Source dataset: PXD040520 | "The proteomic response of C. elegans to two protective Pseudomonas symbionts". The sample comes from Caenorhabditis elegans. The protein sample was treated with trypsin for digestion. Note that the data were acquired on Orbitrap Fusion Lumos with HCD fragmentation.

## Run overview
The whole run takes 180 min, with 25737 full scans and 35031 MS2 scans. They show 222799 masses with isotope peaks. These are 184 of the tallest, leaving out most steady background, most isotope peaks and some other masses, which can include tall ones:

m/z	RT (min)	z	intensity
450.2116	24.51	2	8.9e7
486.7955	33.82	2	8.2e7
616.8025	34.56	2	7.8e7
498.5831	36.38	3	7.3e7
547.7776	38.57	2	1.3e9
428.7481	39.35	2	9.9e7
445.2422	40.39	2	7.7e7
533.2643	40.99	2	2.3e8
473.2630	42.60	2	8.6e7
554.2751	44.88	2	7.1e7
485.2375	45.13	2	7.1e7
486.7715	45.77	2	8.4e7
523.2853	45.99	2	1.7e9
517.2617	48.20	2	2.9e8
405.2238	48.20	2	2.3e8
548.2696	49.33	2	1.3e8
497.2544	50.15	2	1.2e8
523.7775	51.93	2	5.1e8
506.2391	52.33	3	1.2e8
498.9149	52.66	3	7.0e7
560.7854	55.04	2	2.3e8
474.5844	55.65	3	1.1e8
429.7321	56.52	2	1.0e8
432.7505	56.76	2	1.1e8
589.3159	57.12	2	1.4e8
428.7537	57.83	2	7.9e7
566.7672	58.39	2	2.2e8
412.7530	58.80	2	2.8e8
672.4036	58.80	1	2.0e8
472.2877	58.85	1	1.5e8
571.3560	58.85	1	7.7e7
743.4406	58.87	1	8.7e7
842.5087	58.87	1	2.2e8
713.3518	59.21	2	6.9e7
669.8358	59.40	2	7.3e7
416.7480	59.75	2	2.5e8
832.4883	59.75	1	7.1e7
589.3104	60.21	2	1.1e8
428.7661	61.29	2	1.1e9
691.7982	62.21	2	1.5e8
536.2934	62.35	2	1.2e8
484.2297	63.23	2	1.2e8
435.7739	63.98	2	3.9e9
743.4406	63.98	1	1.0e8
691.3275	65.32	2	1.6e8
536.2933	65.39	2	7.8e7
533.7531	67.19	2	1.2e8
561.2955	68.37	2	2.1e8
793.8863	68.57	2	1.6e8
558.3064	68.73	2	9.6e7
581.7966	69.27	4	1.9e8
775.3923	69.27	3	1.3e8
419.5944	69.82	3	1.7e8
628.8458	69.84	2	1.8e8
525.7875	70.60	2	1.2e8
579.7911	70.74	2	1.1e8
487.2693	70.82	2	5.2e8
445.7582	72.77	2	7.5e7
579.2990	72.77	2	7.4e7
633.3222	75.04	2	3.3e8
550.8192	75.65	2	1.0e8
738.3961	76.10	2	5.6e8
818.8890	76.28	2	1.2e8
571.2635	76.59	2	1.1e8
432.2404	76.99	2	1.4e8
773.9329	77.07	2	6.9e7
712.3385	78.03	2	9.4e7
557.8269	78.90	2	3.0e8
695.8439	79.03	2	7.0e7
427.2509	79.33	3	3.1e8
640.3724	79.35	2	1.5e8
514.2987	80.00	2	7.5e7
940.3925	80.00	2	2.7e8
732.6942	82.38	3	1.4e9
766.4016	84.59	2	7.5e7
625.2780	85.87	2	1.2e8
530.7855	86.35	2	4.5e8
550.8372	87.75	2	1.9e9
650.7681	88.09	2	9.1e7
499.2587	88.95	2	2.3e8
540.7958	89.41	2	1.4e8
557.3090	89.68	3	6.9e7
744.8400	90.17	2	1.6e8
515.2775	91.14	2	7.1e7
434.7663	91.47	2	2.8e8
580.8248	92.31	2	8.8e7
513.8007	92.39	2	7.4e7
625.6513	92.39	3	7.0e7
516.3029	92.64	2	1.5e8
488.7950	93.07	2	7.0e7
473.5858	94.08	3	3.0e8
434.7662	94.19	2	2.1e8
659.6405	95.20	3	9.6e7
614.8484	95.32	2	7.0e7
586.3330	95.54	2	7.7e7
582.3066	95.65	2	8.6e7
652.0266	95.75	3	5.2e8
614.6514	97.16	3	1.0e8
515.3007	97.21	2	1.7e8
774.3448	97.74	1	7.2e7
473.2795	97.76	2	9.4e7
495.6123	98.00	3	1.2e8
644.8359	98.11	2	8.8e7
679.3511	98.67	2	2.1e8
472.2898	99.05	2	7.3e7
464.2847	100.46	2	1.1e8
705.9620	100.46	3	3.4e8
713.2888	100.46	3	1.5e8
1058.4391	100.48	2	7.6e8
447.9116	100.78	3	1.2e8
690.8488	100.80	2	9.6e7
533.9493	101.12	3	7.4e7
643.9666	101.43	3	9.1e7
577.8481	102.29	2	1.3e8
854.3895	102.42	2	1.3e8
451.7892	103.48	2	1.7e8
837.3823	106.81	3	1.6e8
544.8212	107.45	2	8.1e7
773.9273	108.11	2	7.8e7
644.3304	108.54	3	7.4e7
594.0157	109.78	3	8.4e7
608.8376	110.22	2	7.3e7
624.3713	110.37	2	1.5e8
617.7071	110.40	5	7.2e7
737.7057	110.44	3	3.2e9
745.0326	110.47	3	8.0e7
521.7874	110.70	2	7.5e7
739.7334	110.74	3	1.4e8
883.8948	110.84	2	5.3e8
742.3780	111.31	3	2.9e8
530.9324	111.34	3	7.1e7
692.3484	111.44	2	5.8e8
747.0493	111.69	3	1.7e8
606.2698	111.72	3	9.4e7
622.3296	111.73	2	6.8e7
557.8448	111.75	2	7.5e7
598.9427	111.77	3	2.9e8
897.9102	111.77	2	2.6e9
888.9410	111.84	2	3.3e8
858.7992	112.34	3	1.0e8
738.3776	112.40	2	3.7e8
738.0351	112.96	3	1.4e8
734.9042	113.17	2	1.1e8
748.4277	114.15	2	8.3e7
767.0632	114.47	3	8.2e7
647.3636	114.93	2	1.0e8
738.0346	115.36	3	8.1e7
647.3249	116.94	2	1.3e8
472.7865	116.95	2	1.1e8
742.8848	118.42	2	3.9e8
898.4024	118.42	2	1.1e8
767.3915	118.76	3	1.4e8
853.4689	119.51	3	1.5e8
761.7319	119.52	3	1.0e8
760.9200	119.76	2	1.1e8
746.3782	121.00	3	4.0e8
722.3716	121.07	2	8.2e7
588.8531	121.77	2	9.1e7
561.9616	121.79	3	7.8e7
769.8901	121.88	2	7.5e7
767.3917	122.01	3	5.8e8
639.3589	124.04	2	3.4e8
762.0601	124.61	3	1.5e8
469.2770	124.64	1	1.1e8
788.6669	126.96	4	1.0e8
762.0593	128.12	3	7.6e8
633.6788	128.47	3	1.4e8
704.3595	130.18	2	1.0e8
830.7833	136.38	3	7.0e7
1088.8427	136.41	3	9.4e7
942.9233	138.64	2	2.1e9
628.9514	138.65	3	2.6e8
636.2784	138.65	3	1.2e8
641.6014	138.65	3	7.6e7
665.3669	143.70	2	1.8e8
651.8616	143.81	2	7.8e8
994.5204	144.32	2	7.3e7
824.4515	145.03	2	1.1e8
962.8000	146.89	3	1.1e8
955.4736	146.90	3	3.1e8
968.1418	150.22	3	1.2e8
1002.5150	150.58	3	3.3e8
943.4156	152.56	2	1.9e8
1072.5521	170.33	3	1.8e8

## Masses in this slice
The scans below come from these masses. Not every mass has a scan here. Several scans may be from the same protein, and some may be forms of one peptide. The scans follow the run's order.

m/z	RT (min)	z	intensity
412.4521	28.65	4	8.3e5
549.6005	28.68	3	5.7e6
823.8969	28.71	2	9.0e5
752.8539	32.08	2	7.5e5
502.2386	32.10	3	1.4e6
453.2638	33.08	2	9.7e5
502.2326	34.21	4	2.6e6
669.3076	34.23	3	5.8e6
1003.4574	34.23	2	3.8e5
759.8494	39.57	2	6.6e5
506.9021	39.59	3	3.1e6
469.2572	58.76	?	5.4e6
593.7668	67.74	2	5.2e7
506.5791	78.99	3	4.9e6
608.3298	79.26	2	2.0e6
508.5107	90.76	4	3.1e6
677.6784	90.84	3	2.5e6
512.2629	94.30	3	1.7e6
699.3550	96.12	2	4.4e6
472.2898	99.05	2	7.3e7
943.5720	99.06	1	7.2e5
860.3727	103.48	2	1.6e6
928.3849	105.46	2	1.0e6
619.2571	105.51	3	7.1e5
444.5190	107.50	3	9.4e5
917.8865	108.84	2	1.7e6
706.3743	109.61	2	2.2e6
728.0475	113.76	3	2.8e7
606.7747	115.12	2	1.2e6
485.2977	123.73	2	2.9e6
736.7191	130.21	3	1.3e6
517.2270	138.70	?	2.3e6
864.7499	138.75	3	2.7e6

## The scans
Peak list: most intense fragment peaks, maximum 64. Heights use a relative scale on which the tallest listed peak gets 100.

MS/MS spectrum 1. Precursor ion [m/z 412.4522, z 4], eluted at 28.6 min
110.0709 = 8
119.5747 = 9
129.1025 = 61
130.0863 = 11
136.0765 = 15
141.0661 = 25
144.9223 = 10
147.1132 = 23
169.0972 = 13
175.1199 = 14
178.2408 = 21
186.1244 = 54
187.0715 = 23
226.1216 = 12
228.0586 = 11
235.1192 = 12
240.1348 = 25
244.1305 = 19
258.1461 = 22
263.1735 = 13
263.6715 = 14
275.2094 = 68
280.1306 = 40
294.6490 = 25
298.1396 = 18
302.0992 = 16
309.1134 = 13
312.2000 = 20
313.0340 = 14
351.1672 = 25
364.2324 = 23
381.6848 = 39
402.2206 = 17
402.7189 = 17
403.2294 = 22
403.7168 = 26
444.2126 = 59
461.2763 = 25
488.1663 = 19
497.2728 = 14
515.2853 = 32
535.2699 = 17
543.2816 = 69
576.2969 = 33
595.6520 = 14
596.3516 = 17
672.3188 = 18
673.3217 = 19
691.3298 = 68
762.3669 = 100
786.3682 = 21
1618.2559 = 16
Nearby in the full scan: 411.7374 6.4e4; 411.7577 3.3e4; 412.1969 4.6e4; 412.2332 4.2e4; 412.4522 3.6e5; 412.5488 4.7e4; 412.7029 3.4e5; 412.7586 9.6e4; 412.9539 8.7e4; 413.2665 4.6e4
Assignments:
- y1 +K, 147.1132
- y2 +K, 275.2094
- y4 +AD, 461.2763
- y5 +D, 576.2969
- y6 +D, 691.3298
- y7 +A, 762.3669
- y7++, 381.6848
- b2 +KE, 258.1461
- b4 +GE, 444.2126
- b5 +V, 543.2816
- b6 +E, 672.3188
- b7 +N, 786.3682
- y1-H2O, 129.1025
- y1-NH3, 130.0863
- y6-H2O, 673.3217
- b2-H2O, 240.1348
- b3-NH3, 298.1396
- a5, 515.2853
- internal EG, 187.0715
- internal DK, 244.1305
- internal ADD, 302.0992
Assignment: KEGEVENVADDADKK, 0.99
Protein: Heat shock protein 90 (hsp-90, Q18688)

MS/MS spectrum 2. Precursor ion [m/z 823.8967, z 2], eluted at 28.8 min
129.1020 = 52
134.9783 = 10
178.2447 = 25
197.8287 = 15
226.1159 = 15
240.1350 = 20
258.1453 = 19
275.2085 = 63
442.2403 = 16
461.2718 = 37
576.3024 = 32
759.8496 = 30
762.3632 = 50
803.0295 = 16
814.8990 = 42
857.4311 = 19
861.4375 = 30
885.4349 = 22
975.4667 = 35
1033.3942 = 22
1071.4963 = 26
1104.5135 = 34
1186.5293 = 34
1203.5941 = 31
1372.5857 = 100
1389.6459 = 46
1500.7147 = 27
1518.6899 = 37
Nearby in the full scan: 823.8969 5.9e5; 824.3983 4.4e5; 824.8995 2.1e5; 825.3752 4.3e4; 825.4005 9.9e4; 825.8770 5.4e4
Same neutral mass as scan 1, in a different charge state and at about the same time. The peaks in common include that scan's b2, y2, y4, y5 and y7.
Assignments:
- y2 +KK, 275.2085
- y4 +AD, 461.2718
- y5 +D, 576.3024
- y7 +AD, 762.3632
- y8 +V, 861.4375
- y9 +N, 975.4667
- y10 +E, 1104.5135
- y11 +V, 1203.5941
- y13 +GE, 1389.6459
- y14 +E, 1518.6899
- y14++, 759.8496
- b2 +KE, 258.1453
- b8, 885.4349
- b10 +AD, 1071.4963
- b11 +D, 1186.5293
- b13 +AD, 1372.5857
- y1-H2O, 129.1020
- b2-H2O, 240.1350
- a8, 857.4311
- p-H2O++, 814.8990
Assignment: KEGEVENVADDADKK, 0.99
Protein: Heat shock protein 90 (hsp-90, Q18688)

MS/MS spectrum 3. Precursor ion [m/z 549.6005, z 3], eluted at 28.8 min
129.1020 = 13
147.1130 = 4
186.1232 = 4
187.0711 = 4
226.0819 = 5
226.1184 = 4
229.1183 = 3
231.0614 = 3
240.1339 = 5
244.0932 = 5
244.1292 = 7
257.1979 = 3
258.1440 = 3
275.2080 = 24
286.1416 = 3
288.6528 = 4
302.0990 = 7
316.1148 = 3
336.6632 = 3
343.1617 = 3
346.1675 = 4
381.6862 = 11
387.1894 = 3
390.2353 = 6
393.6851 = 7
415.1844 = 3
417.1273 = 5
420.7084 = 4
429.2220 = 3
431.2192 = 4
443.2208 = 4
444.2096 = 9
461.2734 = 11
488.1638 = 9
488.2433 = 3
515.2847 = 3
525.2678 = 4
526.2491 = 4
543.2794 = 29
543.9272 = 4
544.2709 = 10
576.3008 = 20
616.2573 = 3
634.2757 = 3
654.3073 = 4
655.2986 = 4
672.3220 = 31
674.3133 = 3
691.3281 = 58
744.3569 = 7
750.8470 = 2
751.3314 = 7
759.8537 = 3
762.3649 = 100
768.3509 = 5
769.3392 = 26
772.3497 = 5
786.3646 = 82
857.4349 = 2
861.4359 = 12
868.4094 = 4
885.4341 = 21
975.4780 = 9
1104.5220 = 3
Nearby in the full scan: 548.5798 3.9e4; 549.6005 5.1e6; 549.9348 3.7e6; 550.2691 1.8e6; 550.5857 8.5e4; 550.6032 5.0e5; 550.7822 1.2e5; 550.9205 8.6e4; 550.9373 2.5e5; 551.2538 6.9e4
Same neutral mass as scan 1, in a different charge state and at about the same time. Shared peaks include scan 1's b7, y1, y2, y4, y5, y6, y7 and y7++.
Assignments:
- y1 +K, 147.1130
- y2 +K, 275.2080
- y3 +D, 390.2353
- y4 +A, 461.2734
- y5 +D, 576.3008
- y5++, 288.6528
- y6 +D, 691.3281
- y6++, 346.1675
- y7 +A, 762.3649
- y7++, 381.6862
- y8 +V, 861.4359
- y8++, 431.2192
- y9 +N, 975.4780
- y9++, 488.2433
- y10 +E, 1104.5220
- y14++, 759.8537
- b2 +KE, 258.1440
- b4 +GE, 444.2096
- b5 +V, 543.2794
- b6 +E, 672.3220
- b6++, 336.6632
- b7 +N, 786.3646
- b7++, 393.6851
- b8 +V, 885.4341
- b8++, 443.2208
- b14++, 750.8470
- y1-H2O, 129.1020
- y2-H2O, 257.1979
- y7-H2O, 744.3569
- y14-NH3++, 751.3314
- b2-H2O, 240.1339
- b5-H2O, 525.2678
- b5-NH3, 526.2491
- b6-H2O, 654.3073
- b6-NH3, 655.2986
- b7-H2O, 768.3509
- b7-NH3, 769.3392
- b8-NH3, 868.4094
- a5, 515.2847
- a8, 857.4349
- p-NH3+++, 543.9272
- internal EG, 187.0711
- internal EN-H2O, 226.0819
- internal EV, 229.1183
- internal DD, 231.0614
- internal EN, 244.0932
- internal DK, 244.1292
- internal GEV, 286.1416
- internal ADD, 302.0990
- internal EGE, 316.1148
- internal VEN, 343.1617
- internal EGEV, 415.1844
- internal DDAD, 417.1273
Assignment: KEGEVENVADDADKK, 0.99
Protein: Heat shock protein 90 (hsp-90, Q18688)

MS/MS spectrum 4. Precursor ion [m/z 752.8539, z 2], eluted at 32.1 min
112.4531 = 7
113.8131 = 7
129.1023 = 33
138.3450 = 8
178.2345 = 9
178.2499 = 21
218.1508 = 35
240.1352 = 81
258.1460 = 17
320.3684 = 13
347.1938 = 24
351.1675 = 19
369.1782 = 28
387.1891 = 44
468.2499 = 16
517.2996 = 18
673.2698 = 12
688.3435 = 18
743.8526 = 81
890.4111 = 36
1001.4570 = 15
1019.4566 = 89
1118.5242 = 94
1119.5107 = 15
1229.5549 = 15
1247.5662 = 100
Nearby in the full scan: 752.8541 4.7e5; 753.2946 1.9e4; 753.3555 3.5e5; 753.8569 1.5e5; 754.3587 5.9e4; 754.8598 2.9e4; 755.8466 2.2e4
Assignments:
- y2 +AK, 218.1508
- y3 +E, 347.1938
- y5 +AV, 517.2996
- y8 +DEE, 890.4111
- y9 +E, 1019.4566
- y10 +V, 1118.5242
- y11 +E, 1247.5662
- b2 +EK, 258.1460
- b3 +E, 387.1891
- y1-H2O, 129.1023
- y11-H2O, 1229.5549
- b2-H2O, 240.1352
- b3-H2O, 369.1782
- b4-H2O, 468.2499
- p-H2O++, 743.8526
Assignment: EKEVEDEEAVEAK, 0.99
Protein: Heat shock protein 90 (hsp-90, Q18688)

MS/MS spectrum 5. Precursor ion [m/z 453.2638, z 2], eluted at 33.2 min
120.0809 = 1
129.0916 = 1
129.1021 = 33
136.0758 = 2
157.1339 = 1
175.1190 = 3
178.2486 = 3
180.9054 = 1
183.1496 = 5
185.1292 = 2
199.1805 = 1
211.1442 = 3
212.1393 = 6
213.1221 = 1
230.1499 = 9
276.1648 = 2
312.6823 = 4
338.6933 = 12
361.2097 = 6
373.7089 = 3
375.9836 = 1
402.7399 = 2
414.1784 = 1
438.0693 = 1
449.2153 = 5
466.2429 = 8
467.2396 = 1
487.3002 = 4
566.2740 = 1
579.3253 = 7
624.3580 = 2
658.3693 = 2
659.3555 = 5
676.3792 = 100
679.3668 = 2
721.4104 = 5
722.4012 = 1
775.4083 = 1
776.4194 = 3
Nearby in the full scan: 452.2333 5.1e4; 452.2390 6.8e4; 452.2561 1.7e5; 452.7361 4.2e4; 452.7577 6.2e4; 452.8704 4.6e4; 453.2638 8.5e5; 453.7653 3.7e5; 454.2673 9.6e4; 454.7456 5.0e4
Assignments:
- y1 +R, 175.1190
- y2 +T, 276.1648
- y3 +W[Trp->Kynurenin], 466.2429
- y4 +I, 579.3253
- y5 +P, 676.3792
- y5++, 338.6933
- y6++ +K, 402.7399
- b2 +TK, 230.1499
- y3-NH3, 449.2153
- y5-H2O, 658.3693
- y5-NH3, 659.3555
- b2-H2O, 212.1393
- b2-NH3, 213.1221
- internal PI-CO, 183.1496
- internal PI, 211.1442
Assignment: TKPIW[Trp->Kynurenin]TR, 0.90
Protein: Heat shock protein 90 (hsp-90, Q18688)

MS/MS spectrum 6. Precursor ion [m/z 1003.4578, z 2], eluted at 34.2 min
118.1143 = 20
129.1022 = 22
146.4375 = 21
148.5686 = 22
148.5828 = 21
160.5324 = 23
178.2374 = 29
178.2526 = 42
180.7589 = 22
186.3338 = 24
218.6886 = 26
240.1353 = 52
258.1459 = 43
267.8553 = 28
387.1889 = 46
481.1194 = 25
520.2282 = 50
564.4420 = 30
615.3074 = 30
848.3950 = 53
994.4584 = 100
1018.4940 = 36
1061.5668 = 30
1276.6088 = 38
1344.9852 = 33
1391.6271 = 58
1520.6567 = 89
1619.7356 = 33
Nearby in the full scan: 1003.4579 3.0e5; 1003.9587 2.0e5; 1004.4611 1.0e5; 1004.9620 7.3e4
Against scan 4, the neutral mass is about 501.21 Da heavier. The peaks in common include that scan's b2 and b3. Moved by the same mass: scan 4's y3 to 848.3950 (y7 here), y5 to 1018.4940 (y9 here), y8 to 1391.6271 (y12 here), y9 to 1520.6567 (y13 here), y10 to 1619.7356 (y14 here).
Assignments:
- y4, 520.2282
- y7 +EAK, 848.3950
- y9 +AV, 1018.4940
- y11 +EE, 1276.6088
- y12 +D, 1391.6271
- y13 +E, 1520.6567
- y14 +V, 1619.7356
- b2 +EK, 258.1459
- b3 +E, 387.1889
- b5 +VE, 615.3074
- y1-H2O, 129.1022
- b2-H2O, 240.1353
- p-H2O++, 994.4584
Assignment: EKEVEDEEAVEAKDEEK, 0.99
Protein: Heat shock protein 90 (hsp-90, Q18688)

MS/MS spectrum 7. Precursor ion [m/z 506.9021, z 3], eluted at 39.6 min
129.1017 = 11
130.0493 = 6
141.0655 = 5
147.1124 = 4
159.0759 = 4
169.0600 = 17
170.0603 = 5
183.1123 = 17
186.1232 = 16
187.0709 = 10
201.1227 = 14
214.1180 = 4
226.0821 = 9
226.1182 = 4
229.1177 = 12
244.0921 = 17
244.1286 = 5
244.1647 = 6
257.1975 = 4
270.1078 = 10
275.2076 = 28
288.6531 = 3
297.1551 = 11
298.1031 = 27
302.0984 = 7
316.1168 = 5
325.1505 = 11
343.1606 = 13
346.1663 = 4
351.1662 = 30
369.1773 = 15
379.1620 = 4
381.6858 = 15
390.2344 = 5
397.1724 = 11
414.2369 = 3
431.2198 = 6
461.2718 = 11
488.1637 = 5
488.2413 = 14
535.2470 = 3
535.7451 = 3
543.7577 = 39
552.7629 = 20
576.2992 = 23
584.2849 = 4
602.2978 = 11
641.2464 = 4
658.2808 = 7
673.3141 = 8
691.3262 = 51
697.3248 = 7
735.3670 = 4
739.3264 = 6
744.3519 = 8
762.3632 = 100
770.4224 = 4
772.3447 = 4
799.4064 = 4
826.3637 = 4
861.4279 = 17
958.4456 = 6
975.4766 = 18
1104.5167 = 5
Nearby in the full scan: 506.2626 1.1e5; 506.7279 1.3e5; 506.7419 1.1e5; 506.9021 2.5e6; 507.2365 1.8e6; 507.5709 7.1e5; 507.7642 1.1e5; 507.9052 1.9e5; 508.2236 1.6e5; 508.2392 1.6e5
Against scan 2, this peptide measures about 128.09 Da lighter. The peaks in common include scan 2's y2, y4, y5, y7, y8, y9 and y10.
Assignments:
- y1 +K, 147.1124
- y2 +K, 275.2076
- y3 +D, 390.2344
- y4 +A, 461.2718
- y5 +D, 576.2992
- y5++, 288.6531
- y6 +D, 691.3262
- y6++, 346.1663
- y7 +A, 762.3632
- y7++, 381.6858
- y8 +V, 861.4279
- y8++, 431.2198
- y9 +N, 975.4766
- y9++, 488.2413
- y10 +E, 1104.5167
- y10++, 552.7629
- y11++ +V, 602.2978
- b2 +EG, 187.0709
- b3 +E, 316.1168
- y1-H2O, 129.1017
- y2-H2O, 257.1975
- y6-H2O, 673.3141
- y7-H2O, 744.3519
- y9-NH3, 958.4456
- y10-H2O++, 543.7577
- b2-H2O, 169.0600
- b3-H2O, 298.1031
- b4-H2O, 397.1724
- b6-NH3, 641.2464
- b7-H2O, 739.3264
- a2, 159.0759
- internal NV-CO, 186.1232
- internal EV-CO, 201.1227
- internal NV, 214.1180
- internal EN-H2O, 226.0821
- internal EV, 229.1177
- internal EN, 244.0921
- internal DK, 244.1286
- internal ADD, 302.0984
- internal VEN-H2O, 325.1505
- internal VEN, 343.1606
Assignment: EGEVENVADDADKK, 0.99
Protein: Heat shock protein 90 (hsp-90, Q18688)

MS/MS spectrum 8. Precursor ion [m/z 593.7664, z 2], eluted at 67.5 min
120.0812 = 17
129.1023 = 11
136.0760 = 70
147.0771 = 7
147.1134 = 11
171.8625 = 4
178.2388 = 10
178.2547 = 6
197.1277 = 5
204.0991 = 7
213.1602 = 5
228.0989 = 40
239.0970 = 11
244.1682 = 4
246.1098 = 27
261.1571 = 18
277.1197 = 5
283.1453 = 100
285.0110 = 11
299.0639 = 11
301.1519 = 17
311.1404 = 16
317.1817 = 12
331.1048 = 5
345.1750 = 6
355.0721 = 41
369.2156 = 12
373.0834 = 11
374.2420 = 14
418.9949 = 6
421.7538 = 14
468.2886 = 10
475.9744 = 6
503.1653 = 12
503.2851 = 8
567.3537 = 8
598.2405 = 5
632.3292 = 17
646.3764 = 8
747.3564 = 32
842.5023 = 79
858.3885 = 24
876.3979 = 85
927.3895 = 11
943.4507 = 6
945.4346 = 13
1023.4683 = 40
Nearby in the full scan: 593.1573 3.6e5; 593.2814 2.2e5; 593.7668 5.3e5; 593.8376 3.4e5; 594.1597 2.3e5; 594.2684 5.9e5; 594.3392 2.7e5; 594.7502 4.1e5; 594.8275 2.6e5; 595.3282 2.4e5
Assignments:
- y1 +K, 147.1134
- y2 +N, 261.1571
- y3 +L, 374.2420
- y4 +E, 503.2851
- y5 +E, 632.3292
- y6 +D, 747.3564
- y7 +E, 876.3979
- y8 +F, 1023.4683
- b2 +YF, 311.1404
- y1-H2O, 129.1023
- y7-H2O, 858.3885
- a2, 283.1453
- internal FE, 277.1197
- internal EDEE, 503.1653
- immonium F, 120.0812
- immonium Y, 136.0760
Assignment: YFEDEELNK, 0.99
Protein: Heat shock protein 90 (hsp-90, Q18688)

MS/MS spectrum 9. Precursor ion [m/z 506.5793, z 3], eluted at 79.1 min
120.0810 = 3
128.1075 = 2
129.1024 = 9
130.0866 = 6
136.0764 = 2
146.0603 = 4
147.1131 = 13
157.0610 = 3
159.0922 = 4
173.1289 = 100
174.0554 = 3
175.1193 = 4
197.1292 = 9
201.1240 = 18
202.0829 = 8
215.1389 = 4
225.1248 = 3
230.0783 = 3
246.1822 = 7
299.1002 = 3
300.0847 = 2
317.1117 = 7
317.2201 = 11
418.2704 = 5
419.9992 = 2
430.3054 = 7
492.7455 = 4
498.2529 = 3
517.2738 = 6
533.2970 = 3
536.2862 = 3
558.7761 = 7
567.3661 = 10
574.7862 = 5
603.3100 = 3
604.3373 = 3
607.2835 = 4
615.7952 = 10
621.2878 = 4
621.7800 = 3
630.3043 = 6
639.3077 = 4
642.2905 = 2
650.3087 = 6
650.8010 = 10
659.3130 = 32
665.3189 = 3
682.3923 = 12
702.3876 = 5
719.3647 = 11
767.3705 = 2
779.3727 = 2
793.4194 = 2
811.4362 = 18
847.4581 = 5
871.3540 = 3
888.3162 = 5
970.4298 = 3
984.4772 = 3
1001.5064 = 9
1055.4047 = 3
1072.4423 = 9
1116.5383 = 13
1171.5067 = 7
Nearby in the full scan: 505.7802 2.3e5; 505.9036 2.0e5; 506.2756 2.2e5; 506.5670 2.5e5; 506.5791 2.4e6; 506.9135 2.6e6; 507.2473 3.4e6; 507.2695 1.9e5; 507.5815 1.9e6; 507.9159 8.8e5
Assignments:
- y1 +K, 147.1131
- y2 +V, 246.1822
- y3 +A, 317.2201
- y4 +L, 430.3054
- y5 +H, 567.3661
- y6 +D, 682.3923
- y7 +E, 811.4362
- y8 +W[Trp->Kynurenin], 1001.5064
- y9 +D, 1116.5383
- y9++, 558.7761
- y10++ +N, 615.7952
- y11++ +S, 659.3130
- b2 +SL, 201.1240
- y1-H2O, 129.1024
- y1-NH3, 130.0866
- y7-H2O, 793.4194
- y8-NH3, 984.4772
- y8-NH3++, 492.7455
- y10-NH3++, 607.2835
- y11-H2O++, 650.3087
- y11-NH3++, 650.8010
- a2, 173.1289
- internal SN, 202.0829
- internal ND, 230.0783
- internal SND-H2O, 299.1002
- internal SND, 317.1117
- immonium W, 159.0922
Assignment: SLSNDW[Trp->Kynurenin]EDHLAVK, 0.90
Protein: Heat shock protein 90 (hsp-90, Q18688)

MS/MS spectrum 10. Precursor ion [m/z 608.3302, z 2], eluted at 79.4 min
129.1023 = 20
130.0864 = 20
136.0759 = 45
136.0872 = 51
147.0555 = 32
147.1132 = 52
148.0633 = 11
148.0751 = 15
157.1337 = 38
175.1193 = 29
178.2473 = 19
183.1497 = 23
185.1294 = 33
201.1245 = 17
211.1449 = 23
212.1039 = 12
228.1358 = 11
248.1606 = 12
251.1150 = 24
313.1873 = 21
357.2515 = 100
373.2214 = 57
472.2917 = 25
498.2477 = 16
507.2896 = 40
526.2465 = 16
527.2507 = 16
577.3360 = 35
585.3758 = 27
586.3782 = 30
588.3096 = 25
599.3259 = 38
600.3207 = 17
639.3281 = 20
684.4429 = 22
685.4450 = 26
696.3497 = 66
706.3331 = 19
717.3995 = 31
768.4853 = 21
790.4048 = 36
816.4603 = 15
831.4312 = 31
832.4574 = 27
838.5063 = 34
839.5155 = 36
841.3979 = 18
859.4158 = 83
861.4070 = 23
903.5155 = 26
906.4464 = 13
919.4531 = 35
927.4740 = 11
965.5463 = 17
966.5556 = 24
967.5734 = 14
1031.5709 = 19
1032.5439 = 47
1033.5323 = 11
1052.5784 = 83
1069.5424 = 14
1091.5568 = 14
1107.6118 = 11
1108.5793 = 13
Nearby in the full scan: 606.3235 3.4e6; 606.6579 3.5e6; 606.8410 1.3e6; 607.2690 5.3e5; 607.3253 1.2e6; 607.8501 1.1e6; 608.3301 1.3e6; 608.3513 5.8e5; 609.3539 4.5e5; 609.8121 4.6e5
Assignments:
- y1 +K, 147.1132
- y3 +PI, 357.2515
- y5 +GY, 577.3360
- y8 +QFI, 965.5463
- y9 +S, 1052.5784
- b2 +[Delta:H(2)C(2)]-HS, 251.1150
- b4 +QF, 526.2465
- b5 +I, 639.3281
- b6 +G, 696.3497
- b7 +Y, 859.4158
- b9 +PI, 1069.5424
- y1-H2O, 129.1023
- y1-NH3, 130.0864
- b7-H2O, 841.3979
- a1, 136.0872
- a4, 498.2477
- p-H2O++, 599.3259
- immonium Y, 136.0759
Assignment: [Delta:H(2)C(2)]-HSQFIGYPIK, 0.30
Protein: Heat shock protein 90 (hsp-90, Q18688), if the peptide is right

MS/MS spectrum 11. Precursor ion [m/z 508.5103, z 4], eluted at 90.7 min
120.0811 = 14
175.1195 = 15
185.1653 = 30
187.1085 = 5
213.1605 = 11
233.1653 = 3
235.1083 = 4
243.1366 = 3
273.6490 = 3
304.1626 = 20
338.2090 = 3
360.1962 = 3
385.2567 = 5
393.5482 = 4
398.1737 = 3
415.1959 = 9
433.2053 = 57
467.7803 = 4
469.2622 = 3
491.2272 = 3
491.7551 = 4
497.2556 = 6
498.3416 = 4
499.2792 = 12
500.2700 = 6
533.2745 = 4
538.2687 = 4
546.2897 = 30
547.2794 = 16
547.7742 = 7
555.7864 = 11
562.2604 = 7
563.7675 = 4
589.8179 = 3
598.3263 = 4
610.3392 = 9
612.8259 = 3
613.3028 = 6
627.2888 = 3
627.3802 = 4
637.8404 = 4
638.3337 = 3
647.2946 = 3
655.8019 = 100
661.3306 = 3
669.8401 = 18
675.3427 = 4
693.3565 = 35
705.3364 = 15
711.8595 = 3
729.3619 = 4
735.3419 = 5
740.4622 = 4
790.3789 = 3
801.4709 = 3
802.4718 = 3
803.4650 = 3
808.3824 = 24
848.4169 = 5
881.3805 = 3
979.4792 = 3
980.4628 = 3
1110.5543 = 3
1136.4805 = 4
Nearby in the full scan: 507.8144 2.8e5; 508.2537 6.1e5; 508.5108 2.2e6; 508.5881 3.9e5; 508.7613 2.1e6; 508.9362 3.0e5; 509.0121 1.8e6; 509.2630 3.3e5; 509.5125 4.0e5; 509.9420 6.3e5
Assignments:
- y1 +R, 175.1195
- y2 +E, 304.1626
- y3 +E, 433.2053
- y4 +L, 546.2897
- y4++, 273.6490
- y5 +F, 693.3565
- y6 +D, 808.3824
- b2 +IV, 213.1605
- b3 +M[Oxidation], 360.1962
- b4 +H, 497.2556
- b5 +I, 610.3392
- b8++ +KED, 491.7551
- b9 +Q, 1110.5543
- b9++, 555.7864
- b11++ +ID, 669.8401
- y3-H2O, 415.1959
- y5-H2O, 675.3427
- y6-H2O, 790.3789
- b11-NH3++, 661.3306
- a2, 185.1653
- a4, 469.2622
- internal LE, 243.1366
- immonium F, 120.0811
Assignment: IVM[Oxidation]HIKEDQIDFLEER, 0.99
Protein: Heat shock protein 90 (hsp-90, Q18688)

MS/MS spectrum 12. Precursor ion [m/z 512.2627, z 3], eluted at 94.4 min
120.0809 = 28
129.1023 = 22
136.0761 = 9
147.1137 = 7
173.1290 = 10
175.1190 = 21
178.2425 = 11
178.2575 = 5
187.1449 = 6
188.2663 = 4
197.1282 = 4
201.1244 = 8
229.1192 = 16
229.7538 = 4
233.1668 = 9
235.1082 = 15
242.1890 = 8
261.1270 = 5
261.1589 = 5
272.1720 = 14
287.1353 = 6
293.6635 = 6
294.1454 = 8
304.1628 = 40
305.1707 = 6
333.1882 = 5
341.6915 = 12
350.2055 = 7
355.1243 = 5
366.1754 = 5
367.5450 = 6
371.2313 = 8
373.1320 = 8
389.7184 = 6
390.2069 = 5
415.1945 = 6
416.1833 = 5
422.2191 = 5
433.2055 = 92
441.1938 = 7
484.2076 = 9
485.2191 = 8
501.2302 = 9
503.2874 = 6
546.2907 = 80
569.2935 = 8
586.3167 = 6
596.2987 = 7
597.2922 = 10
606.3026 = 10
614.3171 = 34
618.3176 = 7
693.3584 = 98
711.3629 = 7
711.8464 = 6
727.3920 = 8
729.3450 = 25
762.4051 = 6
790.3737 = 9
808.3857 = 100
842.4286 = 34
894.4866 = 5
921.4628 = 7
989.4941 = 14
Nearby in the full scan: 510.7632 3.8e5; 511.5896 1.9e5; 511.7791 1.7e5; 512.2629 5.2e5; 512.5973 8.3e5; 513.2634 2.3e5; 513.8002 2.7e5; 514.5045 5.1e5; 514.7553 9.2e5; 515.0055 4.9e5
Against scan 11, the neutral mass is about 496.25 Da lighter. The peaks in common include scan 11's y1, y2, y3, y4, y5 and y6. Moved by the same mass: that scan's b9 to 614.3171 (b5 here).
Assignments:
- y1 +R, 175.1190
- y2 +E, 304.1628
- y3 +E, 433.2055
- y4 +L, 546.2907
- y5 +F, 693.3584
- y6 +D, 808.3857
- y7 +I, 921.4628
- b2 +IK, 242.1890
- b3 +E, 371.2313
- b5 +DQ, 614.3171
- b6 +I, 727.3920
- b7 +D, 842.4286
- b8 +F, 989.4941
- y2-NH3, 287.1353
- y3-H2O, 415.1945
- y3-NH3, 416.1833
- y6-H2O, 790.3737
- b5-H2O, 596.2987
- b5-NH3, 597.2922
- internal ID-CO, 201.1244
- internal ID, 229.1192
- internal FL-CO, 233.1668
- internal FL, 261.1589
- internal FLE, 390.2069
- internal KEDQ, 501.2302
- immonium F, 120.0809
Assignment: IKEDQIDFLEER, 0.98
Protein: Heat shock protein 90 (hsp-90, Q18688)

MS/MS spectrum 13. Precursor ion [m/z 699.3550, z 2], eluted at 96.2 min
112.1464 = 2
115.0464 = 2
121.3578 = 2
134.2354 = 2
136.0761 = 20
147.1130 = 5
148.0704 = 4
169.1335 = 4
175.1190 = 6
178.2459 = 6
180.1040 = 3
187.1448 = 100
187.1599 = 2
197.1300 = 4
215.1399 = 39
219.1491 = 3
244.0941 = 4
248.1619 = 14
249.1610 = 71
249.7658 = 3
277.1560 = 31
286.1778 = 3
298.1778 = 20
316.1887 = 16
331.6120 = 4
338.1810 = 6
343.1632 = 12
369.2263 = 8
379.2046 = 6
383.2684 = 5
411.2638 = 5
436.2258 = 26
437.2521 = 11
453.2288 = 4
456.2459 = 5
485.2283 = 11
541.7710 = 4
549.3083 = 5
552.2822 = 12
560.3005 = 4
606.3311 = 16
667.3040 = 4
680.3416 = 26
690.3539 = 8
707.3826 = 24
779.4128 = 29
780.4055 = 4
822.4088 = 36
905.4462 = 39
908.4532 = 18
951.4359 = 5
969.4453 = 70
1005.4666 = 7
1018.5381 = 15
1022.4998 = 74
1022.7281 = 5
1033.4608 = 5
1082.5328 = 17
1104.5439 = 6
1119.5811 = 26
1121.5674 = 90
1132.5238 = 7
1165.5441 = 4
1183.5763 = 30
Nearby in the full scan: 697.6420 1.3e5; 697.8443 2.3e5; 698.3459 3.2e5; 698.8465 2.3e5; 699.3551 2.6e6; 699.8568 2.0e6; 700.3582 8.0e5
Assignments:
- y1 +K, 147.1130
- y2 +T, 248.1619
- y3 +M, 379.2046
- y4 +G, 436.2258
- y5 +I, 549.3083
- y6 +G, 606.3311
- y7 +T, 707.3826
- y8 +D, 822.4088
- y9 +M[Oxidation], 969.4453
- y9++, 485.2283
- y10 +I, 1082.5328
- y10++, 541.7710
- y11 +T, 1183.5763
- b2 +TL, 215.1399
- b3 +T, 316.1887
- y9-CH4SO, 905.4462
- y9-H2O, 951.4359
- y9-CH4SO++, 453.2288
- y10-CH4SO, 1018.5381
- y11-CH4SO, 1119.5811
- b2-H2O, 197.1300
- b3-H2O, 298.1778
- b4-H2O, 411.2638
- a2, 187.1448
- p-H2O++, 690.3539
Assignment: TLTIM[Oxidation]DTGIGMTK, 0.99
Protein: Heat shock protein 90 (hsp-90, Q18688)

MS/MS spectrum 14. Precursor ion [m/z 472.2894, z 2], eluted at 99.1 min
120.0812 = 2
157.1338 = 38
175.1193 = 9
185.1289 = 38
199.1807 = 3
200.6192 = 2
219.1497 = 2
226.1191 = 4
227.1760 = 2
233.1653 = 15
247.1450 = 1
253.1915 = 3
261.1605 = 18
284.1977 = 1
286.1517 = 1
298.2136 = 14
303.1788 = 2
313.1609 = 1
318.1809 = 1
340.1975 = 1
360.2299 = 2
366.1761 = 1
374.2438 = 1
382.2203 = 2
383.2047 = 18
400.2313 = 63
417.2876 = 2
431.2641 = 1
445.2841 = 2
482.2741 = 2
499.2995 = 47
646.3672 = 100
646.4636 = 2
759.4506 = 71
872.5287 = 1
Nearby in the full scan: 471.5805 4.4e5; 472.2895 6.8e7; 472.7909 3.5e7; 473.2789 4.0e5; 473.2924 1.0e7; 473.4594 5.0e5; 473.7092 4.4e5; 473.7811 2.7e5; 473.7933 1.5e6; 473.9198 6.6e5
Assignments:
- y1 +R, 175.1193
- y2 +Q, 303.1788
- y3 +P, 400.2313
- y4 +V, 499.2995
- y5 +F, 646.3672
- y6 +L, 759.4506
- y7 +L, 872.5287
- b2 +AL, 185.1289
- b3 +L, 298.2136
- b4 +F, 445.2841
- y2-NH3, 286.1517
- y3-H2O, 382.2203
- y3-NH3, 383.2047
- y4-NH3, 482.2741
- a2, 157.1338
- a4, 417.2876
- internal LL-CO, 199.1807
- internal FV-CO, 219.1497
- internal PQ, 226.1191
- internal LL, 227.1760
- internal LF-CO, 233.1653
- internal FV, 247.1450
- internal LF, 261.1605
- internal LFV, 360.2299
- internal LLF, 374.2438
- immonium F, 120.0812
Assignment: ALLFVPQR, 0.99
Protein: Heat shock protein 90 (hsp-90, Q18688)

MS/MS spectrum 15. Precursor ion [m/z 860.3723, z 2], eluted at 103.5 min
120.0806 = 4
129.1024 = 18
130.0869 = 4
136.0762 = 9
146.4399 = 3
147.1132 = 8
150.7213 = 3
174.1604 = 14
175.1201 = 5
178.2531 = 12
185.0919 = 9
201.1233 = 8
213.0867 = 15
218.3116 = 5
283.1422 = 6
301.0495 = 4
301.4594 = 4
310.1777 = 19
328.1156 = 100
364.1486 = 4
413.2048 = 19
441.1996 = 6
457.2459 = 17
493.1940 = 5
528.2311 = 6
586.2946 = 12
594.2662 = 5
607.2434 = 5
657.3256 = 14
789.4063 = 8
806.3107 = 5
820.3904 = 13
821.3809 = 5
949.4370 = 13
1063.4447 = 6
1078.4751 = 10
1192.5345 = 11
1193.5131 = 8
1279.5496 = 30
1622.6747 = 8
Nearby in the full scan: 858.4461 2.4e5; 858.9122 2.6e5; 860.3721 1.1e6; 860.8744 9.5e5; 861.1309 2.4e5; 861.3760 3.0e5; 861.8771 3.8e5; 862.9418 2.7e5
Assignments:
- y1 +K, 147.1132
- y2 +Y, 310.1777
- y3 +F, 457.2459
- y4 +E, 586.2946
- y5 +A, 657.3256
- y6 +Y, 820.3904
- y7 +E, 949.4370
- y8 +E, 1078.4751
- y10 +SN, 1279.5496
- y13 +DDI, 1622.6747
- b2 +PD, 213.0867
- b3 +D, 328.1156
- b4 +I, 441.1996
- b5 +S, 528.2311
- y1-H2O, 129.1024
- y1-NH3, 130.0869
- a2, 185.0919
- a4, 413.2048
- internal IS, 201.1233
- internal EYA, 364.1486
- internal EEYA, 493.1940
- immonium F, 120.0806
- immonium Y, 136.0762
Assignment: PDDISNEEYAEFYK, 0.99
Protein: Heat shock protein 90 (hsp-90, Q18688)

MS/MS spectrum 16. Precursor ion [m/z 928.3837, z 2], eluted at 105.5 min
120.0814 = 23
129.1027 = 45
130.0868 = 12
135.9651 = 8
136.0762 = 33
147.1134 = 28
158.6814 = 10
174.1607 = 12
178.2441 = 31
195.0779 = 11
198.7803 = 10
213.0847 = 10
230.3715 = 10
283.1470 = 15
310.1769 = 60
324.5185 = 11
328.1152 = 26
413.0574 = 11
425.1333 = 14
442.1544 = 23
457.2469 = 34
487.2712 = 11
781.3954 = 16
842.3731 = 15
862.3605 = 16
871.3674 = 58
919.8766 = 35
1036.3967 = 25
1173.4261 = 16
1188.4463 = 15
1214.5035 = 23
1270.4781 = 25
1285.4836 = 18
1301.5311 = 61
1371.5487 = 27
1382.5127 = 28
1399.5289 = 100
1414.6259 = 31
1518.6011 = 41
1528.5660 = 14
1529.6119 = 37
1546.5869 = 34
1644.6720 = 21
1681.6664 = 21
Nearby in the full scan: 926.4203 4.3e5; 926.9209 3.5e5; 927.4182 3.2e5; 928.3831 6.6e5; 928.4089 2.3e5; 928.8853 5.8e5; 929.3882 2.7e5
Relative to scan 15, the neutral mass is about 136.02 Da heavier. The peaks in common include that scan's y1, y2 and y3. Moved by the same mass: that scan's y8 to 1214.5035 (y9 here).
Assignments:
- y1 +K, 147.1134
- y2 +Y, 310.1769
- y3 +F, 457.2469
- y9, 1214.5035
- y10 +S, 1301.5311
- y11 +I, 1414.6259
- y13 +DD, 1644.6720
- y14++ +P, 871.3674
- b4, 442.1544
- b9, 1036.3967
- b11 +YA, 1270.4781
- b12 +E, 1399.5289
- b13 +F, 1546.5869
- y1-H2O, 129.1027
- y1-NH3, 130.0868
- y14-H2O++, 862.3605
- b2-NH3, 195.0779
- b4-NH3, 425.1333
- b12-NH3, 1382.5127
- b13-H2O, 1528.5660
- a13, 1518.6011
- p-NH3++, 919.8766
- internal PDD, 328.1152
- immonium F, 120.0814
- immonium Y, 136.0762
Assignment: NPDDISNEEYAEFYK and a sodium ion in place of a proton (+21.982 Da), position not fixed by the fragments, 0.90
Protein: Heat shock protein 90 (hsp-90, Q18688)

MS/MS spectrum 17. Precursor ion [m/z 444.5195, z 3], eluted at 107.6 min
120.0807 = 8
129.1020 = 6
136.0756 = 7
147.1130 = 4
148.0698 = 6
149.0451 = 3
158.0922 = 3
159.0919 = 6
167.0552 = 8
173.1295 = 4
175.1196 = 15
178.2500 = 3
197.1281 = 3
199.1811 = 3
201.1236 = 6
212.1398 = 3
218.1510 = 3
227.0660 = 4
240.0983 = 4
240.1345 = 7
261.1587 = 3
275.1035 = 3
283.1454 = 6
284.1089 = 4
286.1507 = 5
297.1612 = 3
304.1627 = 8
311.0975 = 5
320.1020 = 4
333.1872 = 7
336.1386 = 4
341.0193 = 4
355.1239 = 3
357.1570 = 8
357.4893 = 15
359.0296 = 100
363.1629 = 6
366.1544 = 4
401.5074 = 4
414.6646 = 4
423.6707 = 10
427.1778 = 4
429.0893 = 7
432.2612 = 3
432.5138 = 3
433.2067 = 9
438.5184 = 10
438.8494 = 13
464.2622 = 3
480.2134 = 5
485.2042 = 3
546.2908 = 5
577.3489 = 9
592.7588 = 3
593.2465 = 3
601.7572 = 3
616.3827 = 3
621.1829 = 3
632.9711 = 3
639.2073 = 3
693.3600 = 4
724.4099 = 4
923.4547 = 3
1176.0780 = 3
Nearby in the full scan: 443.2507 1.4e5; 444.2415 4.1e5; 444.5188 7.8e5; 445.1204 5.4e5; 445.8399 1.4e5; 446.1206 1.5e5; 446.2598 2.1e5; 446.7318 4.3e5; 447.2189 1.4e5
Against scan 12, this peptide measures about 203.23 Da lighter. Recurring here: that scan's y1, y2, y3, y4 and y5.
Assignments:
- y1 +R, 175.1196
- y2 +E, 304.1627
- y3 +E, 433.2067
- y4 +L, 546.2908
- y5 +F, 693.3600
- y6++ +D[Cation:Ca], 423.6707
- y7++ +I, 480.2134
- y8+++ +Q, 363.1629
- y9++ +D, 601.7572
- y9+++, 401.5074
- y1-NH3, 158.0922
- y2-H2O, 286.1507
- y6-H2O++, 414.6646
- y9-NH3++, 593.2465
- b2-H2O, 227.0660
- b3-H2O, 355.1239
- b5-H2O, 621.1829
- p-H2O+++, 438.5184
- p-NH3+++, 438.8494
- immonium F, 120.0807
Assignment: EDQIDFLEER and a calcium ion in place of two protons (+37.947 Da), position not fixed by the fragments, 0.90
Protein: Heat shock protein 90 (hsp-90, Q18688)

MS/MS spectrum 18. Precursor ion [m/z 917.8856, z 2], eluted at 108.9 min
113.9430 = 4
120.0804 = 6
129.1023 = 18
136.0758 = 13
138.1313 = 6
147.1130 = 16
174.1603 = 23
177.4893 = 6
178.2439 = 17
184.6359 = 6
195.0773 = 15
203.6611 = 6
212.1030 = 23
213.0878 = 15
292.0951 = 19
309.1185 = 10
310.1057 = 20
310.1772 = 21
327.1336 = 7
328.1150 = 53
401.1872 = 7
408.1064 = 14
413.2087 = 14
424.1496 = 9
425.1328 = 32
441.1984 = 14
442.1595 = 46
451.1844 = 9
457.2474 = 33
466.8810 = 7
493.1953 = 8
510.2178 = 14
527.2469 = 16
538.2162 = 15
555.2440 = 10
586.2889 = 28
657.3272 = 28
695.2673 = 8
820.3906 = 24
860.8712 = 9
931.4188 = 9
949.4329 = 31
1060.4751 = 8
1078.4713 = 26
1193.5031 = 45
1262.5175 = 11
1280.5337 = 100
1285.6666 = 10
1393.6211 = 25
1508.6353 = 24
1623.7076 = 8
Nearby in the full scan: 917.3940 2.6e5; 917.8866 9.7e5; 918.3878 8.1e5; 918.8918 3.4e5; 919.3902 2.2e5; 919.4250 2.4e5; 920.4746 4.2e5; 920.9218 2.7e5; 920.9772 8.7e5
Relative to scan 16, the neutral mass is about 21.00 Da lighter. Recurring here: that scan's b4, y1, y2 and y3. Shifted by that mass, divided by the ion's charge: scan 16's y9 to 1193.5031, y10 to 1280.5337, y11 to 1393.6211, y14++ to 860.8712.
Assignments:
- y1 +K, 147.1130
- y2 +Y, 310.1772
- y3 +F, 457.2474
- y4 +E, 586.2889
- y5 +A, 657.3272
- y6 +Y, 820.3906
- y7 +E, 949.4329
- y8 +E, 1078.4713
- y9 +N[Deamidated], 1193.5031
- y10 +S, 1280.5337
- y11 +I, 1393.6211
- y12 +D, 1508.6353
- y14++ +PD, 860.8712
- b2 +NP, 212.1030
- b3 +D, 327.1336
- b4 +D, 442.1595
- b5 +I, 555.2440
- y1-H2O, 129.1023
- y7-H2O, 931.4188
- y8-H2O, 1060.4751
- y10-H2O, 1262.5175
- b2-NH3, 195.0773
- b3-H2O, 309.1185
- b3-NH3, 310.1057
- b4-H2O, 424.1496
- b4-NH3, 425.1328
- b5-NH3, 538.2162
- a5, 527.2469
- internal PD, 213.0878
- internal PDD, 328.1150
- internal PDDI, 441.1984
- internal EEYA, 493.1953
- immonium F, 120.0804
- immonium Y, 136.0758
Assignment: NPDDISN[Deamidated]EEYAEFYK, 0.99
Protein: Heat shock protein 90 (hsp-90, Q18688)

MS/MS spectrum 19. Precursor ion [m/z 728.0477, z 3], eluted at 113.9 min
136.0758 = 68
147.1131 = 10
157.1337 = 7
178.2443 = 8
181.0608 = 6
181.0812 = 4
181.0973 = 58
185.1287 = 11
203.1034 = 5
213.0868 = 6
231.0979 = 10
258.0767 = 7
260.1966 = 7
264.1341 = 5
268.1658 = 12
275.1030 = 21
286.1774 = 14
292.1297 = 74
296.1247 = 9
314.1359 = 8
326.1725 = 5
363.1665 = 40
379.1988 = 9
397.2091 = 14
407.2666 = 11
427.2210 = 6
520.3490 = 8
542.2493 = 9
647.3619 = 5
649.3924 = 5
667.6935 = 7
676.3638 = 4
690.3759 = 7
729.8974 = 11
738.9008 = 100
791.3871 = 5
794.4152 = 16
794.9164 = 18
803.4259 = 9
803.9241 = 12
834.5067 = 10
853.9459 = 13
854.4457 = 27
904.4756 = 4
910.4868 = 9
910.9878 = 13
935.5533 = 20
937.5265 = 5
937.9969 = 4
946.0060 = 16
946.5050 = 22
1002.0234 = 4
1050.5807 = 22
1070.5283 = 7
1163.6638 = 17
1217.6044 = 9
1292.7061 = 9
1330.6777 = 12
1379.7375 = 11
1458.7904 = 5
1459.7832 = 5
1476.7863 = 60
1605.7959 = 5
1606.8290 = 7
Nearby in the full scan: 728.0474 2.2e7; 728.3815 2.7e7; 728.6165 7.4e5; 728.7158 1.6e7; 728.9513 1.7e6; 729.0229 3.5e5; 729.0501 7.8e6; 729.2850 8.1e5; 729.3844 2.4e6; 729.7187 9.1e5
Assignments:
- y1 +K, 147.1131
- y2 +I, 260.1966
- y3 +F, 407.2666
- y4 +L, 520.3490
- y5 +E, 649.3924
- y7 +GK, 834.5067
- y8 +T, 935.5533
- y9 +D, 1050.5807
- y10 +L, 1163.6638
- y11 +E, 1292.7061
- y12 +S, 1379.7375
- y12++, 690.3759
- y13 +P, 1476.7863
- y13++, 738.9008
- y14++ +E, 803.4259
- y15++ +T, 853.9459
- y16++ +L, 910.4868
- y17++ +A, 946.0060
- b2 +YQ, 292.1297
- b3 +A, 363.1665
- y13-H2O, 1458.7904
- y13-NH3, 1459.7832
- y13-H2O++, 729.8974
- y14-H2O++, 794.4152
- y14-NH3++, 794.9164
- b2-NH3, 275.1030
- a2, 264.1341
- internal AL-CO, 157.1337
- internal AL, 185.1287
- internal TE-CO, 203.1034
- internal TE-H2O, 213.0868
- internal TE, 231.0979
- internal ALT-H2O, 268.1658
- internal ALT, 286.1774
- internal EPS-H2O, 296.1247
- internal EPS, 314.1359
- internal PSEL, 427.2210
- internal PSELD, 542.2493
- immonium Y, 136.0758
- y14++ iso1, 803.9241
- y15++ iso1, 854.4457
- y16++ iso1, 910.9878
- y17++ iso1, 946.5050
Assignment: YQALTEPSELDTGKELFIK, 0.99
Protein: Heat shock protein 90 (hsp-90, Q18688)

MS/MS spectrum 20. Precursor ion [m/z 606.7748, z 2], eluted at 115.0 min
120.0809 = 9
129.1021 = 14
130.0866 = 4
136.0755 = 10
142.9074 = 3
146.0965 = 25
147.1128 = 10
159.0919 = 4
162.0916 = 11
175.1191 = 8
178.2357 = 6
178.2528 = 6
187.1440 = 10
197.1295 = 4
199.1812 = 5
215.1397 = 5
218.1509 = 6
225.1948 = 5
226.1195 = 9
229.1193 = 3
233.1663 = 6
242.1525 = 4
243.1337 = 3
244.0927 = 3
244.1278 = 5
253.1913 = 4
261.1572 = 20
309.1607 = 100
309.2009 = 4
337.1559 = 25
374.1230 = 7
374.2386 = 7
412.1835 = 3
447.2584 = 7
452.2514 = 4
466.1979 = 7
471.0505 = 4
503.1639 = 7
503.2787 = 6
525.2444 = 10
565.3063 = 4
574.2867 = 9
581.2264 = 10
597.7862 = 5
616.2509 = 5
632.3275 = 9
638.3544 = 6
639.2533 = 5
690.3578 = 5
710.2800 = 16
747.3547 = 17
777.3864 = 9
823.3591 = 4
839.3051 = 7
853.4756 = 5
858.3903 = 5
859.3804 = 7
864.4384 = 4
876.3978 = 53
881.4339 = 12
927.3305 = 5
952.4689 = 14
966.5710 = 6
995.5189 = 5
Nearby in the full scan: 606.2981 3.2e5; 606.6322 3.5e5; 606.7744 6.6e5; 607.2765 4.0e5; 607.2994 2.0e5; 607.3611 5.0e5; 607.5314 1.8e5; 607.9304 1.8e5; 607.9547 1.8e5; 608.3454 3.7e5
Against scan 8, the neutral mass is about 26.02 Da heavier. Recurring here: that scan's y1, y2, y3, y4, y5, y6 and y7. Moved by the same mass: that scan's b2 to 337.1559.
Assignments:
- y1 +K, 147.1128
- y2 +N, 261.1572
- y3 +L, 374.2386
- y4 +E, 503.2787
- y5 +E, 632.3275
- y6 +D, 747.3547
- y7 +E, 876.3978
- b2 +[Delta:H(2)C(2)]-YF, 337.1559
- b3 +E, 466.1979
- b4 +D, 581.2264
- b5 +E, 710.2800
- b6 +E, 839.3051
- y1-H2O, 129.1021
- y1-NH3, 130.0866
- y2-NH3, 244.1278
- y7-H2O, 858.3903
- y7-NH3, 859.3804
- a1, 162.0916
- a2, 309.1607
- internal EL-CO, 215.1397
- internal EL, 243.1337
- internal EDE, 374.1230
- internal EDEE, 503.1639
- immonium F, 120.0809
- immonium Y, 136.0755
Assignment: [Delta:H(2)C(2)]-YFEDEELNK, 0.65
Protein: Heat shock protein 90 (hsp-90, Q18688), if the peptide is right

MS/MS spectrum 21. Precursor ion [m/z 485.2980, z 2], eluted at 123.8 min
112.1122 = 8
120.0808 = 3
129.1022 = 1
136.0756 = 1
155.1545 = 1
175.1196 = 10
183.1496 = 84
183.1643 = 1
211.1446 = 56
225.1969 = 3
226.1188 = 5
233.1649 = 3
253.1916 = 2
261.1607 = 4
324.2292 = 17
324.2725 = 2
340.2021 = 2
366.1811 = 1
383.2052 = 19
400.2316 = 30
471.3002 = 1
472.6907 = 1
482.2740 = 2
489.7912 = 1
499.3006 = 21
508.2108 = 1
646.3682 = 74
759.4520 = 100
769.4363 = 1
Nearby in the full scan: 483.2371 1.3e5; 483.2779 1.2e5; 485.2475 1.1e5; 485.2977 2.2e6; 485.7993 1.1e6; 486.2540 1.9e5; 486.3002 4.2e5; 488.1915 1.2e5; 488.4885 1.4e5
Compared with scan 14, this peptide measures about 26.02 Da heavier. Shared peaks include scan 14's y1, y3, y4, y5 and y6. Moved by the same mass: that scan's b2 to 211.1446, b3 to 324.2292, b4 to 471.3002.
Assignments:
- y1 +R, 175.1196
- y3 +PQ, 400.2316
- y4 +V, 499.3006
- y5 +F, 646.3682
- y6 +L, 759.4520
- b2 +[Delta:H(2)C(2)]-AL, 211.1446
- b3 +L, 324.2292
- b4 +F, 471.3002
- y3-NH3, 383.2052
- y4-NH3, 482.2740
- a2, 183.1496
- internal PQ, 226.1188
- internal LF-CO, 233.1649
- internal LF, 261.1607
- immonium F, 120.0808
Assignment: [Delta:H(2)C(2)]-ALLFVPQR, 0.85
Protein: Heat shock protein 90 (hsp-90, Q18688)

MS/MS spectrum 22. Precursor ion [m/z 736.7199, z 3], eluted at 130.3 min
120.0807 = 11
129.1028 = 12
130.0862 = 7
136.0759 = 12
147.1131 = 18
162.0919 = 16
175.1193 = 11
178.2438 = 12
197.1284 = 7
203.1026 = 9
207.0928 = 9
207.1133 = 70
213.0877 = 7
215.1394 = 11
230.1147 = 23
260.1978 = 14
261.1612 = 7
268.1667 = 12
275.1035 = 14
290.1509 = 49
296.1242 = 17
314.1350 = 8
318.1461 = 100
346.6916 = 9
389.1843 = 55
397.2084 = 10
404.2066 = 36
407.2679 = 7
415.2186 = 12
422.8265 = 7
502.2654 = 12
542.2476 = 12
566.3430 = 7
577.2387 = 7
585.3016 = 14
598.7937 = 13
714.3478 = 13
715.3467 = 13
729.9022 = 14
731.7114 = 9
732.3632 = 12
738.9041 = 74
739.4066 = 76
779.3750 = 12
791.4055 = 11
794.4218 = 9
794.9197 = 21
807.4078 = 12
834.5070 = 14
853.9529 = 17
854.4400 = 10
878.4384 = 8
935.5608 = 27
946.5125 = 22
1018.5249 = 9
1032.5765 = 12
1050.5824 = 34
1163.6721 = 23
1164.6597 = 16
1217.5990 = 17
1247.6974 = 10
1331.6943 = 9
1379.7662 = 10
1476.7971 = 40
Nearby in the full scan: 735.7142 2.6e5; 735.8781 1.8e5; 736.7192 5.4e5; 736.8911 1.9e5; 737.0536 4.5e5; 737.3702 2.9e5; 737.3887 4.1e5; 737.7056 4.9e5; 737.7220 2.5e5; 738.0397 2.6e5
Compared with scan 19, this peptide measures about 26.02 Da heavier. Shared peaks include scan 19's y7, y8, y9, y10, y12, y13, y13++ and y15++. Moved by the same mass: scan 19's b2 to 318.1461, b3 to 389.1843.
Assignments:
- y1 +K, 147.1131
- y2 +I, 260.1978
- y3 +F, 407.2679
- y7, 834.5070
- y8 +T, 935.5608
- y9 +D, 1050.5824
- y10 +L, 1163.6721
- y12 +SE, 1379.7662
- y13 +P, 1476.7971
- y13++, 738.9041
- y15++ +TE, 853.9529
- b2 +[Delta:H(2)C(2)]-YQ, 318.1461
- b3 +A, 389.1843
- b4 +L, 502.2654
- b6 +TE, 732.3632
- y1-H2O, 129.1028
- y1-NH3, 130.0862
- y9-H2O, 1032.5765
- y13-H2O++, 729.9022
- y14-H2O++, 794.4218
- y14-NH3++, 794.9197
- b5-H2O, 585.3016
- b6-H2O, 714.3478
- a1, 162.0919
- a2, 290.1509
- internal LT-H2O, 197.1284
- internal LT, 215.1394
- internal LF, 261.1612
- internal EPS-H2O, 296.1242
- internal EPS, 314.1350
- internal ALTE, 415.2186
- internal PSELD, 542.2476
- immonium F, 120.0807
- immonium Y, 136.0759
- y13++ iso1, 739.4066
Assignment: [Delta:H(2)C(2)]-YQALTEPSELDTGKELFIK, 0.90
Protein: Heat shock protein 90 (hsp-90, Q18688)

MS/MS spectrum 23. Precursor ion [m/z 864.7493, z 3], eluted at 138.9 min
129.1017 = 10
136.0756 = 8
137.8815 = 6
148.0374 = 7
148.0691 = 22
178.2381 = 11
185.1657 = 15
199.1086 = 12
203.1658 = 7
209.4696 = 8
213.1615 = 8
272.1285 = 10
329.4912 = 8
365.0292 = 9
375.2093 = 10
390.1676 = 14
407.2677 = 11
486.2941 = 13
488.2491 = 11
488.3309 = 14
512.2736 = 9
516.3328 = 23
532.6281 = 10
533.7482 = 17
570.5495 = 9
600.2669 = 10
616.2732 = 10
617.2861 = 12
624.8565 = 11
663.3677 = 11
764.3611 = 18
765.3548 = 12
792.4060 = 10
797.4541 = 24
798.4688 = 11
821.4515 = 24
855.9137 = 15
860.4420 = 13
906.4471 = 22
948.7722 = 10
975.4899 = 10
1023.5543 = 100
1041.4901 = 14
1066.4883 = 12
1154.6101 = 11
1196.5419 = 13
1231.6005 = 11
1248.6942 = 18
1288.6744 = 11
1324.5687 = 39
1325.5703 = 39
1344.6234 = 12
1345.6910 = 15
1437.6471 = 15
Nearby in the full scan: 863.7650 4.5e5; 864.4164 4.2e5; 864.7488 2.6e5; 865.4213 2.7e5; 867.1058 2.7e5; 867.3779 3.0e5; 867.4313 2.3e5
Assignments:
- y3 +FIK, 407.2677
- y6 +YLN, 797.4541
- y8 +PE, 1023.5543
- y8++, 512.2736
- y9 +M, 1154.6101
- b4, 516.3328
- b5 +M[Oxidation], 663.3677
- b6 +E, 792.4060
- b7 +N, 906.4471
- b8 +C[Carbamidomethyl], 1066.4883
- b8++, 533.7482
- b10 +EE, 1324.5687
- b11 +L, 1437.6471
- y1-H2O, 129.1017
- internal IM[Oxidation]E, 390.1676
- internal PEYLNF, 764.3611
- immonium Y, 136.0756
- b10 iso1, 1325.5703
Assignment: RVFIM[Oxidation]ENC[Carbamidomethyl]EELMPEYLNFIK via the M+1 peak, 0.99
Protein: Heat shock protein 90 (hsp-90, Q18688)

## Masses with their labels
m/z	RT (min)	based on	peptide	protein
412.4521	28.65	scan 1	KEGEVENVADDADKK	hsp-90
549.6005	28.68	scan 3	KEGEVENVADDADKK	hsp-90
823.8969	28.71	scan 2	KEGEVENVADDADKK	hsp-90
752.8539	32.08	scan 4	EKEVEDEEAVEAK	hsp-90
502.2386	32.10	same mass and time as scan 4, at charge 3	EKEVEDEEAVEAK	hsp-90
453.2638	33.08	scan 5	TKPIW[Trp->Kynurenin]TR	hsp-90
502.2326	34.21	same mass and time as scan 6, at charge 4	EKEVEDEEAVEAKDEEK	hsp-90
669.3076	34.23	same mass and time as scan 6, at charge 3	EKEVEDEEAVEAKDEEK	hsp-90
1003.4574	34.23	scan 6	EKEVEDEEAVEAKDEEK	hsp-90
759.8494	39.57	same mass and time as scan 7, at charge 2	EGEVENVADDADKK	hsp-90
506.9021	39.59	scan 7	EGEVENVADDADKK	hsp-90
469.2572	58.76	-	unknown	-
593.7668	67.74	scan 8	YFEDEELNK	hsp-90
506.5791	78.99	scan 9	SLSNDW[Trp->Kynurenin]EDHLAVK	hsp-90
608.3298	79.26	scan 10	[Delta:H(2)C(2)]-HSQFIGYPIK (only a guess)	hsp-90, if the peptide is right
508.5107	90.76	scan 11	IVM[Oxidation]HIKEDQIDFLEER	hsp-90
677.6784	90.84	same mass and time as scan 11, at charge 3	IVM[Oxidation]HIKEDQIDFLEER	hsp-90
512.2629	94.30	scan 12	IKEDQIDFLEER	hsp-90
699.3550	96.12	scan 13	TLTIM[Oxidation]DTGIGMTK	hsp-90
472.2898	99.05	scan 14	ALLFVPQR	hsp-90
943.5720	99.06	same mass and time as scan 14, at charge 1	ALLFVPQR	hsp-90
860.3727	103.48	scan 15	PDDISNEEYAEFYK	hsp-90
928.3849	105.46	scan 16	NPDDISNEEYAEFYK, carrying a sodium ion in place of a proton (+21.982 Da) at an undetermined site	hsp-90
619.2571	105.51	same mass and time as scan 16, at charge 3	NPDDISNEEYAEFYK + a sodium ion in place of a proton (+21.982 Da) (site open)	hsp-90
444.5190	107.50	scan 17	EDQIDFLEER with a calcium ion in place of two protons (+37.947 Da); the site is not settled	hsp-90
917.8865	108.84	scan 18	NPDDISN[Deamidated]EEYAEFYK	hsp-90
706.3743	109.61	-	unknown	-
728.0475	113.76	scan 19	YQALTEPSELDTGKELFIK	hsp-90
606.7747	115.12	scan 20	[Delta:H(2)C(2)]-YFEDEELNK (uncertain)	hsp-90, if the peptide is right
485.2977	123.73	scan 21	[Delta:H(2)C(2)]-ALLFVPQR	hsp-90
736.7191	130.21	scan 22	[Delta:H(2)C(2)]-YQALTEPSELDTGKELFIK	hsp-90
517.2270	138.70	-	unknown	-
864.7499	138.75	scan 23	RVFIM[Oxidation]ENC[Carbamidomethyl]EELMPEYLNFIK via the M+1 peak	hsp-90

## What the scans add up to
- Scans 1, 2, 3, 4, 5, 6, 7, 8, 9, 11, 12, 13, 14, 15, 16, 17, 18, 19, 21, 22 and 23: 16 peptides of Heat shock protein 90 (hsp-90, Q18688). These scans cover residues 49-67, 76-88, 174-189, 215-246, 255-298, 310-317 and 338-357 of its 702 residues. Scans 10 and 20 may belong here too.